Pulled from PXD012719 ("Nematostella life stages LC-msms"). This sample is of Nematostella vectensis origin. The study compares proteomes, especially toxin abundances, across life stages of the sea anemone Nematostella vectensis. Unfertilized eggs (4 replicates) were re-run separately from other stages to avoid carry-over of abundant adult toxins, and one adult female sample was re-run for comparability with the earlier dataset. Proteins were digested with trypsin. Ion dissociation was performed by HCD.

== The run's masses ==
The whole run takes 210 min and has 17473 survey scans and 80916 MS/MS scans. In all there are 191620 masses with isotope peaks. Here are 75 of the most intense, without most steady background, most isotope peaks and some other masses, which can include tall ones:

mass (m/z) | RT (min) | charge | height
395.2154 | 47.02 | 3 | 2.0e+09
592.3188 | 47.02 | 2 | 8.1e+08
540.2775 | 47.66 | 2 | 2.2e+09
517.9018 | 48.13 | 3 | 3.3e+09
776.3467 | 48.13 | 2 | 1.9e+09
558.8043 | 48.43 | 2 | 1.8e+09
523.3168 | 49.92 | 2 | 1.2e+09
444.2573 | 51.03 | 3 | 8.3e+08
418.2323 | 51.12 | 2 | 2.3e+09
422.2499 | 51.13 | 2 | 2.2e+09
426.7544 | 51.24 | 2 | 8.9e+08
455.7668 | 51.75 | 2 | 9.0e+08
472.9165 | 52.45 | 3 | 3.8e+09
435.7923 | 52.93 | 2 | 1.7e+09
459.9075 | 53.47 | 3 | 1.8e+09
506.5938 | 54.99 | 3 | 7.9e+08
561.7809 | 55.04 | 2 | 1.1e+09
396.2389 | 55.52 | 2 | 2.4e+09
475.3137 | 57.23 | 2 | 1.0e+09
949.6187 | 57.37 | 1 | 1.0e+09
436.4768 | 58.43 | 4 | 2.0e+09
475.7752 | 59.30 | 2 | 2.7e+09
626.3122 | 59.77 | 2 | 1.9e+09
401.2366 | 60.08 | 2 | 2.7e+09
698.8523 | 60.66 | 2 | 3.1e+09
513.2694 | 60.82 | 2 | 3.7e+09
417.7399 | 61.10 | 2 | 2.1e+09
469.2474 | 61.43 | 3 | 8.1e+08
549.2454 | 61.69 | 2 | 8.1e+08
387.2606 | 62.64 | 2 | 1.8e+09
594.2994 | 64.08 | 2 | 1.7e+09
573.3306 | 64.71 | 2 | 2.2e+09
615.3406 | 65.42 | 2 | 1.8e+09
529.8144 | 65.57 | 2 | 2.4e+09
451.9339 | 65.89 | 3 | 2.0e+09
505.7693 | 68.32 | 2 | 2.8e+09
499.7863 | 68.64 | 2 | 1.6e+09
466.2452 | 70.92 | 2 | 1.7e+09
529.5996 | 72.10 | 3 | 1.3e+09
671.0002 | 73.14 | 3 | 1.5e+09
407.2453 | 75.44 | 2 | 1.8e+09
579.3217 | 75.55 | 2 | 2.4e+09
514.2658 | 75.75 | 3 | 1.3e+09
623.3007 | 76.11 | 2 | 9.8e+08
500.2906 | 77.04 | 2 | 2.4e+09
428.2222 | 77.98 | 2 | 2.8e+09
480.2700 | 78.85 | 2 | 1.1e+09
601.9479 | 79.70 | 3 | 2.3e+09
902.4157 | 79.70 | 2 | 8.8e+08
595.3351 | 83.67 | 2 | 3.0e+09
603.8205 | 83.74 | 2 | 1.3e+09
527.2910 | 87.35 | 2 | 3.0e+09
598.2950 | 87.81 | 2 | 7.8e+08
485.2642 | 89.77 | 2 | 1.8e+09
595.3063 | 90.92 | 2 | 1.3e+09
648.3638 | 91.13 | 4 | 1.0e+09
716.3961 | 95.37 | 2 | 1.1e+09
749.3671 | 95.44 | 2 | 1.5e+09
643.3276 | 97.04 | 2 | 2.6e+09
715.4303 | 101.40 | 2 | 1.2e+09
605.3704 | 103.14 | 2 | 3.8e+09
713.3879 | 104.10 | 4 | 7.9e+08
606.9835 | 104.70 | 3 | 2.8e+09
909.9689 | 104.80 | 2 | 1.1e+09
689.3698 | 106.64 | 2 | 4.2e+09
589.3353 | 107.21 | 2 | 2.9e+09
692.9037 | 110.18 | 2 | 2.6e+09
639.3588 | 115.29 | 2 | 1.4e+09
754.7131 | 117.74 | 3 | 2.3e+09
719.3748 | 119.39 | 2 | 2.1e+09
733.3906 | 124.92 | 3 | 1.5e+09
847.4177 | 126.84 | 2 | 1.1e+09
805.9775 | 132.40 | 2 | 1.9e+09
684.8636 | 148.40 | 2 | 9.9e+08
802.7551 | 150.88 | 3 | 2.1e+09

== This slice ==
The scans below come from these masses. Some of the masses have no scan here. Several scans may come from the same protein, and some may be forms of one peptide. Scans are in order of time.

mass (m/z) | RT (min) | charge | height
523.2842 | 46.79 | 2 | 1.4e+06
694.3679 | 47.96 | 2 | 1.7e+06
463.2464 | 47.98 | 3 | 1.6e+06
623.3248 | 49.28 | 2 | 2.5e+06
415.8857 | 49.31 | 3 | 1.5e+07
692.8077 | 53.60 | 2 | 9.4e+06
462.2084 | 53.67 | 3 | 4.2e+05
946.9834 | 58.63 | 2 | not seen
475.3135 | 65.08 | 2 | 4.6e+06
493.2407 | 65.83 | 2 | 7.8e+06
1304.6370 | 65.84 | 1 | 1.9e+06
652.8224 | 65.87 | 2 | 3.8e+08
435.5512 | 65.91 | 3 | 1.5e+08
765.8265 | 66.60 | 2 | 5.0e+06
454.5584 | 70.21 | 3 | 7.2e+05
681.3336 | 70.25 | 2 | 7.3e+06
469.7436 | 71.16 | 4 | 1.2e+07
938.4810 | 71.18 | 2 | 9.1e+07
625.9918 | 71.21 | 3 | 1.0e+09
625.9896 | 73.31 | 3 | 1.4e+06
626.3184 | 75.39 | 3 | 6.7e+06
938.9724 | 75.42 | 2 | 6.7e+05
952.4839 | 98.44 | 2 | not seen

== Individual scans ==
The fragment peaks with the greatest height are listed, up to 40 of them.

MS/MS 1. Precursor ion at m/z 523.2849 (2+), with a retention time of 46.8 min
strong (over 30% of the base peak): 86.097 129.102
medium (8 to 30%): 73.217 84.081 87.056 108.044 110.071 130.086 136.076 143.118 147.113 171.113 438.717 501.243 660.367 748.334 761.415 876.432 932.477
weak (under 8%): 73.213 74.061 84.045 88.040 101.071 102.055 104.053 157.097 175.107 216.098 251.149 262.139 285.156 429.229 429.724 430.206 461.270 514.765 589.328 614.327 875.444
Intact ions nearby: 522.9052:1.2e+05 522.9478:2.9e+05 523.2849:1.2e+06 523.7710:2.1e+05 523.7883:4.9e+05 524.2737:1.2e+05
Candidates:
- IGNTAQNSLK	0.99
Protein: UMOD/GP2/OIT3-like D8C domain-containing protein (NEMVEDRAFT_v1g200164, A7RPI2)
Matched peaks: y1 at 147.113; y4 at 461.270; y5 at 589.328; y6 at 660.367; y7 at 761.415; y9 at 932.477; b2 at 171.113; b3 at 285.156; y1-H2O at 129.102; y1-NH3 at 130.086; y8-H2O 2+ at 429.229; y8-NH3 2+ at 429.724; a2 at 143.118; internal-NT at 216.098; immonium T at 74.061; immonium Q-NH3 at 84.045; immonium K-NH3 at 84.081; immonium L/I at 86.097; immonium N at 87.056; immonium Q at 101.071

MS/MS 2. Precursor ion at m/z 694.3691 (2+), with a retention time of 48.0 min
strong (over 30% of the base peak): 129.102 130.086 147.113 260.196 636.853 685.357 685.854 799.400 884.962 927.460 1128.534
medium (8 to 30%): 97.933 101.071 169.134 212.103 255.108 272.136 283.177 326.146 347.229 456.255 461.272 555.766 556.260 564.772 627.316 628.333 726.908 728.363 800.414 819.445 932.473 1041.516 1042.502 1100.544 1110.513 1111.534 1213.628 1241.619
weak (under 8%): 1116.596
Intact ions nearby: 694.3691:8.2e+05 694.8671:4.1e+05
Against scan 1, the neutral mass is about 342.17 Da heavier. Shared peaks include that scan's y1, y4 and y9. Moved by the same mass: scan 1's b3 to 627.316 (b6 here).
Candidates:
- DRAIGNTAQNSLK	0.99
Protein: UMOD/GP2/OIT3-like D8C domain-containing protein (NEMVEDRAFT_v1g200164, A7RPI2)
Matched peaks: y1 at 147.113; y2 at 260.196; y3 at 347.229; y4 at 461.272; y9 at 932.473; y11 at 1116.596; y12 2+ at 636.853; b2 at 272.136; b4 at 456.255; b6 at 627.316; b7 at 728.363; b8 at 799.400; b9 at 927.460; b10 at 1041.516; b11 at 1128.534; b11 2+ at 564.772; b12 at 1241.619; y1-H2O at 129.102; y1-NH3 at 130.086; y12-NH3 2+ at 628.333; b2-NH3 at 255.108; b3-NH3 at 326.146; b11-H2O at 1110.513; b11-H2O 2+ at 555.766; b11-NH3 2+ at 556.260; a11 at 1100.544; a12 at 1213.628; p-H2O 2+ at 685.357; p-NH3 2+ at 685.854; immonium Q at 101.071

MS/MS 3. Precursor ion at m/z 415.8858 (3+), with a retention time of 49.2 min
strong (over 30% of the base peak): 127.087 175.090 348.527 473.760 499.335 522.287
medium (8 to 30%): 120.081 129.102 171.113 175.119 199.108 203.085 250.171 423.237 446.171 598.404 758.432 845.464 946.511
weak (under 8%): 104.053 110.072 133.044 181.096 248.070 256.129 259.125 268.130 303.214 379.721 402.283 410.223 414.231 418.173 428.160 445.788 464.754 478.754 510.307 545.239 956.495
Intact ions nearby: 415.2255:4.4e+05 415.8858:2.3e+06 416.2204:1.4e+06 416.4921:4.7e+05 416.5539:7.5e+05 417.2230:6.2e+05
Candidates:
- AMPTSC(+57.02)VPVKR	0.99
Protein: UMOD/GP2/OIT3-like D8C domain-containing protein (NEMVEDRAFT_v1g200164, A7RPI2)
Matched peaks: y1 at 175.119; y2 at 303.214; y3 at 402.283; y4 at 499.335; y4 2+ at 250.171; y5 at 598.404; y6 at 758.432; y6 2+ at 379.721; y7 at 845.464; y7 2+ at 423.237; y8 at 946.511; y8 2+ at 473.760; y9 2+ at 522.287; y9 3+ at 348.527; b2 at 203.085; y7-H2O 2+ at 414.231; y8-H2O 2+ at 464.754; a2 at 175.090; internal-PT-CO at 171.113; internal-PT-H2O at 181.096; internal-PT at 199.108; internal-SC(+57.02) at 248.070; internal-PTSC(+57.02) at 446.171; internal-PTSC(+57.02)V at 545.239; immonium M at 104.053; immonium C(cam) at 133.044

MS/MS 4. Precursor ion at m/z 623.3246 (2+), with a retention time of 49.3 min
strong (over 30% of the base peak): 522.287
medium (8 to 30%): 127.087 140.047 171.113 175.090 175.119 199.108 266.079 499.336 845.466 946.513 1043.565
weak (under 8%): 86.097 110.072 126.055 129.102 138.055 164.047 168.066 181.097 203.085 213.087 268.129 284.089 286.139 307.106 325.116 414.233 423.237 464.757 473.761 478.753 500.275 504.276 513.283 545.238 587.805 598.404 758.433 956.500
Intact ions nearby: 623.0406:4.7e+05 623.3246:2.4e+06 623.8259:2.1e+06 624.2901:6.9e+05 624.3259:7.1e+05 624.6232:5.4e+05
Same neutral mass as scan 3, at another charge and at about the same time. Shared peaks include that scan's y4, y5, y6, y7, y7 2+, y8, y8 2+ and y9 2+.
Candidates:
- AMPTSC(+57.02)VPVKR	0.99
Protein: UMOD/GP2/OIT3-like D8C domain-containing protein (NEMVEDRAFT_v1g200164, A7RPI2)
Matched peaks: y1 at 175.119; y4 at 499.336; y5 at 598.404; y6 at 758.433; y7 at 845.466; y7 2+ at 423.237; y8 at 946.513; y8 2+ at 473.761; y9 at 1043.565; y9 2+ at 522.287; y10 2+ at 587.805; b2 at 203.085; y7-H2O 2+ at 414.233; y8-H2O 2+ at 464.757; y9-H2O 2+ at 513.283; a2 at 175.090; internal-PT-CO at 171.113; internal-PT-H2O at 181.097; internal-PT at 199.108; internal-PTS-H2O at 268.129; internal-PTS at 286.139; internal-PTSC(+57.02)V at 545.238

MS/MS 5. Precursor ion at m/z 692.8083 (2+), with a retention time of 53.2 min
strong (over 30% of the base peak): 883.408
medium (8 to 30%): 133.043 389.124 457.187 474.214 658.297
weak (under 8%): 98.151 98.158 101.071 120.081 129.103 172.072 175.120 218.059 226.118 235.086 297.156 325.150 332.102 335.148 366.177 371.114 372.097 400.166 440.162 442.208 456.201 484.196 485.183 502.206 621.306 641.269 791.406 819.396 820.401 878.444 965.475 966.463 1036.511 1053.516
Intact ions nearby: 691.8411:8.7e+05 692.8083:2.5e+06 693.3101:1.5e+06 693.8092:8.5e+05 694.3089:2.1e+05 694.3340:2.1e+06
Candidates:
- C(+57.02)GNGIPQPPEC(+57.02)R	0.99
Protein: UMOD/GP2/OIT3-like D8C domain-containing protein (NEMVEDRAFT_v1g200164, A7RPI2)
Matched peaks: y1 at 175.120; y2 at 335.148; y5 at 658.297; y7 at 883.408; y7 2+ at 442.208; y9 at 1053.516; b2 at 218.059; b3 at 332.102; b4 at 389.124; b5 at 502.206; y5-NH3 at 641.269; b4-H2O at 371.114; b4-NH3 at 372.097; b5-H2O at 484.196; b5-NH3 at 485.183; a1 at 133.043; a5 at 474.214; internal-GN at 172.072; internal-PQ at 226.118; immonium Q at 101.071

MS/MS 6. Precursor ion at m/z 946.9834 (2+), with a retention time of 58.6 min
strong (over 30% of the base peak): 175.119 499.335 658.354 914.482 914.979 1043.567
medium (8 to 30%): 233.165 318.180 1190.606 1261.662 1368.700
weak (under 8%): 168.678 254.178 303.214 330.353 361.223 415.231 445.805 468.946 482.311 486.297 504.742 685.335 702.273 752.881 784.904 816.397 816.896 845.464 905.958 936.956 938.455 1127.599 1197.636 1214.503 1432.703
Candidates:
- FLGAAGNAM(+15.99)PTSC(+57.02)VPVKR at M+1	0.99
Protein: UMOD/GP2/OIT3-like D8C domain-containing protein (NEMVEDRAFT_v1g200164, A7RPI2)
Matched peaks: y1 at 175.119; y2 at 303.214; y4 at 499.335; y7 at 845.464; y9 at 1043.567; y10 at 1190.606; y13 at 1432.703; y16 2+ at 816.397; b3 at 318.180; y4-NH3 at 482.311; y11-CH4SO at 1197.636; y13-CH4SO at 1368.700; b8-NH3 at 685.335; a2 at 233.165; p-CH4SO 2+ at 914.482; y16 2+ isotope at 816.896; p-CH4SO 2+ isotope at 914.979

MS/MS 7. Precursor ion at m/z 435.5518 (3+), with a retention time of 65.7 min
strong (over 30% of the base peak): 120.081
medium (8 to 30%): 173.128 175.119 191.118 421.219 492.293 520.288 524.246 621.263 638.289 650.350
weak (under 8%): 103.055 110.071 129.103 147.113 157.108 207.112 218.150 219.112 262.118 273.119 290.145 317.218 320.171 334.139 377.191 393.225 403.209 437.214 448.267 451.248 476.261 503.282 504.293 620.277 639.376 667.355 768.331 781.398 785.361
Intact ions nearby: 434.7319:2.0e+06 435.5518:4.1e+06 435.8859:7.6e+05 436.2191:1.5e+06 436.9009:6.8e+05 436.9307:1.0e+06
Candidates:
- RYTVFNSFDR	0.99
Protein: UMOD/GP2/OIT3-like D8C domain-containing protein (NEMVEDRAFT_v1g200164, A7RPI2)
Matched peaks: y1 at 175.119; y2 at 290.145; y3 at 437.214; y3 2+ at 219.112; y4 at 524.246; y5 at 638.289; y6 at 785.361; b2 at 320.171; b3 at 421.219; b4 at 520.288; b5 at 667.355; b6 at 781.398; y1-H2O at 157.108; y2-NH3 at 273.119; y5-H2O at 620.277; y5-NH3 at 621.263; y6-NH3 at 768.331; b3-H2O at 403.209; a3 at 393.225; a4 at 492.293; internal-FN at 262.118; immonium F at 120.081

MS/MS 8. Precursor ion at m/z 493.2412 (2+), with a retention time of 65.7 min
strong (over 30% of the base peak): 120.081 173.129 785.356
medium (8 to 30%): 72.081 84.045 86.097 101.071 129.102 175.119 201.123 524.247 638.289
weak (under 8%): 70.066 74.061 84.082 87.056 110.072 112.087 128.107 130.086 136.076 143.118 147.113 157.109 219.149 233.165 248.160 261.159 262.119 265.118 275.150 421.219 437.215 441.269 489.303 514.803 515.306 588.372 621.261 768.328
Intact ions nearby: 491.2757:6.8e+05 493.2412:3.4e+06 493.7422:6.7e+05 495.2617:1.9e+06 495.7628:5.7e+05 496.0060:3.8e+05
Relative to scan 7, the neutral mass is about 319.17 Da lighter. The peaks in common include that scan's y1, y3, y4, y5 and y6. Moved by the same mass: that scan's b4 to 201.123 (b2 here).
Candidates:
- TVFNSFDR	0.99
Protein: UMOD/GP2/OIT3-like D8C domain-containing protein (NEMVEDRAFT_v1g200164, A7RPI2)
Matched peaks: y1 at 175.119; y3 at 437.215; y4 at 524.247; y5 at 638.289; y6 at 785.356; b2 at 201.123; y1-H2O at 157.109; y5-NH3 at 621.261; y6-NH3 at 768.328; a1 at 74.061; a2 at 173.129; internal-FN at 262.119; immonium V at 72.081; immonium N at 87.056; immonium R-NH3 at 112.087; immonium F at 120.081

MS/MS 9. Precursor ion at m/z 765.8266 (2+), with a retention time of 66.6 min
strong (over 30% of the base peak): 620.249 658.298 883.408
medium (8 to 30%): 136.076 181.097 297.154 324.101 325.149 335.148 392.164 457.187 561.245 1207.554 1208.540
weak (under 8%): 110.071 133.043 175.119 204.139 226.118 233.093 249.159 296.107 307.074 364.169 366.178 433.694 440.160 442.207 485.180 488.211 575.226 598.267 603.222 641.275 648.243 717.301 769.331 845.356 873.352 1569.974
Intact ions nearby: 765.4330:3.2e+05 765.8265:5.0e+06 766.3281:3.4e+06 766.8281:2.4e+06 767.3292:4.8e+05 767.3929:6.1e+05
Against scan 5, this peptide measures about 146.04 Da heavier. Recurring here: scan 5's y1, y2, y5, y7 and y7 2+. Shifted by that mass: scan 5's b5 to 648.243 (b6 here).
Candidates:
- YC(+57.02)GN(-17.03)GIPQPPEC(+57.02)R	0.70
- another sequence or form	0.30
Protein: UMOD/GP2/OIT3-like D8C domain-containing protein (NEMVEDRAFT_v1g200164, A7RPI2), if the peptide is right
Matched peaks: y1 at 175.119; y2 at 335.148; y4 at 561.245; y5 at 658.298; y7 at 883.408; y7 2+ at 442.207; y11 at 1207.554; b2 at 324.101; b6 at 648.243; b8 at 873.352; y5-NH3 at 641.275; y6-NH3 at 769.331; y7-NH3 2+ at 433.694; a2 at 296.107; a6 at 620.249; a8 at 845.356; internal-PQ at 226.118; internal-GN(-17.03)GI at 325.149; immonium C(cam) at 133.043; immonium Y at 136.076

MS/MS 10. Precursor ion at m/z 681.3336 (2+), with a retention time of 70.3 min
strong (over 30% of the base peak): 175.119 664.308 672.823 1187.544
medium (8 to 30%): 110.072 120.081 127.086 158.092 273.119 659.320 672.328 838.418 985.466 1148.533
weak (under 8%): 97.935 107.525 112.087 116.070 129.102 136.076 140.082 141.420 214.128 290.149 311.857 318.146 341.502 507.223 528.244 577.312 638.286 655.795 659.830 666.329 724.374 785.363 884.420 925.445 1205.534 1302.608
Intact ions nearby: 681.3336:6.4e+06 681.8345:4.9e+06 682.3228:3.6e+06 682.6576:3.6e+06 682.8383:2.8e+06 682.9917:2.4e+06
Relative to scan 7, this peptide measures about 57.02 Da heavier. Shared peaks include that scan's y1, y2, y5 and y6. Moved by the same mass: scan 7's b4 to 577.312, b5 to 724.374, b6 to 838.418.
Candidates:
- (+57.02)-RYTVFNSFDR	0.85
- another sequence or form	0.15
Protein: UMOD/GP2/OIT3-like D8C domain-containing protein (NEMVEDRAFT_v1g200164, A7RPI2)
Matched peaks: y1 at 175.119; y2 at 290.149; y5 at 638.286; y6 at 785.363; y7 at 884.420; y8 at 985.466; y9 at 1148.533; b1 at 214.128; b4 at 577.312; b5 at 724.374; b6 at 838.418; b7 at 925.445; b9 at 1187.544; y1-NH3 at 158.092; y2-NH3 at 273.119; y4-NH3 at 507.223; b8-NH3 2+ at 528.244; p-H2O 2+ at 672.328; p-NH3 2+ at 672.823; immonium R-NH3 at 112.087; immonium F at 120.081; immonium Y at 136.076

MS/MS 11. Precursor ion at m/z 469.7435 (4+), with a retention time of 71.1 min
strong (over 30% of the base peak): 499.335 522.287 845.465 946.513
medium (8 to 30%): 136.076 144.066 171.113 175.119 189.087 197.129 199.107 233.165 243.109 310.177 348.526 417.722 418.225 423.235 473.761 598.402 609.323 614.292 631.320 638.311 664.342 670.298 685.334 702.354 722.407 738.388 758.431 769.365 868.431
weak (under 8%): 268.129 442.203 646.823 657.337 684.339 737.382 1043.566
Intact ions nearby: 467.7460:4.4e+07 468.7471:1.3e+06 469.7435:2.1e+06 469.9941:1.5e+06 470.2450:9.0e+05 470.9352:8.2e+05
Against scan 3, the neutral mass is about 630.31 Da heavier. Shared peaks include that scan's y5, y6, y7, y7 2+, y8, y8 2+, y9 2+ and y9 3+.
Candidates:
- FLGAAGNAMPTSC(+57.02)VPVKR	0.99
Protein: UMOD/GP2/OIT3-like D8C domain-containing protein (NEMVEDRAFT_v1g200164, A7RPI2)
Matched peaks: y1 at 175.119; y4 at 499.335; y5 at 598.402; y6 at 758.431; y7 at 845.465; y7 2+ at 423.235; y8 at 946.513; y8 2+ at 473.761; y9 at 1043.566; y9 2+ at 522.287; y9 3+ at 348.526; b7 at 631.320; b8 at 702.354; b7-NH3 at 614.292; b8-H2O at 684.339; b8-NH3 at 685.334; a2 at 233.165; internal-LG at 171.113; internal-TS at 189.087; internal-VP at 197.129; internal-PT at 199.107; internal-AGN at 243.109

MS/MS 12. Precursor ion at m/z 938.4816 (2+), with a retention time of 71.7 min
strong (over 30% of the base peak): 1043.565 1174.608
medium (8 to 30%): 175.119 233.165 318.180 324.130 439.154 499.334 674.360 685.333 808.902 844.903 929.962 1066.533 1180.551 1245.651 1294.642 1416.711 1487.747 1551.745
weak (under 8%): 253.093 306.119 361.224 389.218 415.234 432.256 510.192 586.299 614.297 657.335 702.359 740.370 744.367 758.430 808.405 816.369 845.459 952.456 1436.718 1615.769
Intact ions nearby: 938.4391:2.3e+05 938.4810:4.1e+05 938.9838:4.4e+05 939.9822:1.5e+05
The same neutral mass as scan 11, at another charge. The peaks in common include scan 11's b8, y1, y4, y6, y7 and y9.
Candidates:
- FLGAAGNAMPTSC(+57.02)VPVKR	0.99
Protein: UMOD/GP2/OIT3-like D8C domain-containing protein (NEMVEDRAFT_v1g200164, A7RPI2)
Matched peaks: y1 at 175.119; y4 at 499.334; y6 at 758.430; y7 at 845.459; y9 at 1043.565; y10 at 1174.608; y11 at 1245.651; y13 at 1416.711; y14 at 1487.747; y14 2+ at 744.367; y16 2+ at 808.405; b3 at 318.180; b4 at 389.218; b8 at 702.359; b7-NH3 at 614.297; b8-NH3 at 685.333; b9-NH3 at 816.369; a2 at 233.165; a4 at 361.224; a8 at 674.360; p-NH3 2+ at 929.962; y16 2+ isotope at 808.902

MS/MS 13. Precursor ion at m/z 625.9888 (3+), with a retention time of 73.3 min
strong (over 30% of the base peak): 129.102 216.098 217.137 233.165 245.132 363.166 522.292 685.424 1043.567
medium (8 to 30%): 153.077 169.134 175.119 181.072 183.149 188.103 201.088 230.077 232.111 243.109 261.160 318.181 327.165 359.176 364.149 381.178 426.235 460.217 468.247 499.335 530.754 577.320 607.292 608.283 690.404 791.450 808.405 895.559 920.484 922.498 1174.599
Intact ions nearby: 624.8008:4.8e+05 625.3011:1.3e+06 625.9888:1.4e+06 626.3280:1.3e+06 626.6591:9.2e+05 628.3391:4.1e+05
Same neutral mass as scan 11, in a different charge state, but 2 min later. The peaks in common include scan 11's y1, y4, y9 and y9 2+.
Candidates:
- FLGAAGNAMPTSC(+57.02)VPVKR	0.90
Protein: UMOD/GP2/OIT3-like D8C domain-containing protein (NEMVEDRAFT_v1g200164, A7RPI2)
Matched peaks: y1 at 175.119; y4 at 499.335; y9 at 1043.567; y9 2+ at 522.292; y10 at 1174.599; y16 2+ at 808.405; b2 at 261.160; b3 at 318.181; a2 at 233.165; internal-AGN at 243.109

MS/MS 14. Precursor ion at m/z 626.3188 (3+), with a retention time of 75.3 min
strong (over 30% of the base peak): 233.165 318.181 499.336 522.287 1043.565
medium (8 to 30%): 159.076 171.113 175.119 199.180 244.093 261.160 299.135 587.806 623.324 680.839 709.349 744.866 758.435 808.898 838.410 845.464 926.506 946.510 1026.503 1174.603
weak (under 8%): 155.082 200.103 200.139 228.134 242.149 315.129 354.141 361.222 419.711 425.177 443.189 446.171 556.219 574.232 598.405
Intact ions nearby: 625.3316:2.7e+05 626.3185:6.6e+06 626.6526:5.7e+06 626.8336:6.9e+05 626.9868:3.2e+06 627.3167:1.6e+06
Compared with scan 12, this peptide measures about 0.99 Da heavier. Shared peaks include that scan's b3, y1, y4, y6, y7, y9 and y10. Shifted by that mass, divided by the ion's charge: scan 12's y14 2+ to 744.866, y16 2+ to 808.898.
Candidates:
- FLGAAGN(+0.98)AMPTSC(+57.02)VPVKR	0.99
Protein: UMOD/GP2/OIT3-like D8C domain-containing protein (NEMVEDRAFT_v1g200164, A7RPI2)
Matched peaks: y1 at 175.119; y4 at 499.336; y5 at 598.405; y6 at 758.435; y7 at 845.464; y8 at 946.510; y9 at 1043.565; y9 2+ at 522.287; y10 at 1174.603; y10 2+ at 587.806; y11 2+ at 623.324; y12 2+ at 680.839; y13 2+ at 709.349; y14 2+ at 744.866; y16 2+ at 808.898; b2 at 261.160; b3 at 318.181; a2 at 233.165; internal-LG at 171.113; internal-GAA at 200.103; internal-LGA at 242.149; internal-AGN(+0.98) at 244.093; internal-AAGN(+0.98) at 315.129; internal-PTSC(+57.02) at 446.171

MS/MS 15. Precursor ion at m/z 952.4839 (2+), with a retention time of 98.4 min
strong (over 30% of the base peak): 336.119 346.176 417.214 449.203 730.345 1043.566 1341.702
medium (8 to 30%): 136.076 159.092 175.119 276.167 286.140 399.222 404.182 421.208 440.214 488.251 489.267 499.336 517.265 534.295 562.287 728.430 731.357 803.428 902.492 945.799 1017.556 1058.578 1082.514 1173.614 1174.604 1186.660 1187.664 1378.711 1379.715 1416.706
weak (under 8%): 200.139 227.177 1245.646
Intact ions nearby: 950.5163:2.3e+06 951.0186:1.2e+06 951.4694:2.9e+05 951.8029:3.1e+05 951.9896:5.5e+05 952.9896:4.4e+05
Candidates:
- (+27.99)-FLGAAGNAMPTSC(+57.02)VPVKR	0.40
- another sequence or form	0.60
Protein: UMOD/GP2/OIT3-like D8C domain-containing protein (NEMVEDRAFT_v1g200164, A7RPI2), if the peptide is right
Matched peaks: y1 at 175.119; y4 at 499.336; y9 at 1043.566; y10 at 1174.604; y11 at 1245.646; y13 at 1416.706; b3 at 346.176; b4 at 417.214; b5 at 488.251; internal-PTS at 286.140

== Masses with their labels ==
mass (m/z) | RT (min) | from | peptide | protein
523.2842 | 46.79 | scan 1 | IGNTAQNSLK | UMOD/GP2/OIT3-like D8C domain-containing protein (A7RPI2)
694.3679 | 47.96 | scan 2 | DRAIGNTAQNSLK | UMOD/GP2/OIT3-like D8C domain-containing protein (A7RPI2)
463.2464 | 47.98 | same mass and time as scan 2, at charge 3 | DRAIGNTAQNSLK | UMOD/GP2/OIT3-like D8C domain-containing protein (A7RPI2)
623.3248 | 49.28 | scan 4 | AMPTSC(+57.02)VPVKR | UMOD/GP2/OIT3-like D8C domain-containing protein (A7RPI2)
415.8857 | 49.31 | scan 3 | AMPTSC(+57.02)VPVKR | UMOD/GP2/OIT3-like D8C domain-containing protein (A7RPI2)
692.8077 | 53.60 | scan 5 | C(+57.02)GNGIPQPPEC(+57.02)R | UMOD/GP2/OIT3-like D8C domain-containing protein (A7RPI2)
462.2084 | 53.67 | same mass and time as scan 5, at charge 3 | C(+57.02)GNGIPQPPEC(+57.02)R | UMOD/GP2/OIT3-like D8C domain-containing protein (A7RPI2)
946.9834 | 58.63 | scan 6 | FLGAAGNAM(+15.99)PTSC(+57.02)VPVKR at M+1 | UMOD/GP2/OIT3-like D8C domain-containing protein (A7RPI2)
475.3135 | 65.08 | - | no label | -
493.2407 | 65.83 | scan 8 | TVFNSFDR | UMOD/GP2/OIT3-like D8C domain-containing protein (A7RPI2)
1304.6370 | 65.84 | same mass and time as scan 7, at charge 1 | RYTVFNSFDR | UMOD/GP2/OIT3-like D8C domain-containing protein (A7RPI2)
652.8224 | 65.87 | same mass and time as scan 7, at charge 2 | RYTVFNSFDR | UMOD/GP2/OIT3-like D8C domain-containing protein (A7RPI2)
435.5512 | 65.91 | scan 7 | RYTVFNSFDR | UMOD/GP2/OIT3-like D8C domain-containing protein (A7RPI2)
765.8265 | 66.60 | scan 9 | YC(+57.02)GN(-17.03)GIPQPPEC(+57.02)R (uncertain) | UMOD/GP2/OIT3-like D8C domain-containing protein (A7RPI2), if the peptide is right
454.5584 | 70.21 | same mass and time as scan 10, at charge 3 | (+57.02)-RYTVFNSFDR | UMOD/GP2/OIT3-like D8C domain-containing protein (A7RPI2)
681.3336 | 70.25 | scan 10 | (+57.02)-RYTVFNSFDR | UMOD/GP2/OIT3-like D8C domain-containing protein (A7RPI2)
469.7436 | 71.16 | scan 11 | FLGAAGNAMPTSC(+57.02)VPVKR | UMOD/GP2/OIT3-like D8C domain-containing protein (A7RPI2)
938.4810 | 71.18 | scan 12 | FLGAAGNAMPTSC(+57.02)VPVKR | UMOD/GP2/OIT3-like D8C domain-containing protein (A7RPI2)
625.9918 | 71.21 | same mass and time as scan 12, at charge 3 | FLGAAGNAMPTSC(+57.02)VPVKR | UMOD/GP2/OIT3-like D8C domain-containing protein (A7RPI2)
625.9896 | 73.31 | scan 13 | FLGAAGNAMPTSC(+57.02)VPVKR | UMOD/GP2/OIT3-like D8C domain-containing protein (A7RPI2)
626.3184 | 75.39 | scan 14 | FLGAAGN(+0.98)AMPTSC(+57.02)VPVKR | UMOD/GP2/OIT3-like D8C domain-containing protein (A7RPI2)
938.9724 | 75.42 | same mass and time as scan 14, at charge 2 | FLGAAGN(+0.98)AMPTSC(+57.02)VPVKR | UMOD/GP2/OIT3-like D8C domain-containing protein (A7RPI2)
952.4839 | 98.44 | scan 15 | (+27.99)-FLGAAGNAMPTSC(+57.02)VPVKR (only a guess) | UMOD/GP2/OIT3-like D8C domain-containing protein (A7RPI2), if the peptide is right

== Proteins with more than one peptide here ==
- Scans 1, 2, 3, 4, 5, 6, 7, 8, 10, 11, 12, 13 and 14: 7 peptides of UMOD/GP2/OIT3-like D8C domain-containing protein (NEMVEDRAFT_v1g200164, A7RPI2). These scans cover residues 246-278 and 292-309 of its 507 residues. Scans 9 and 15 may belong here too.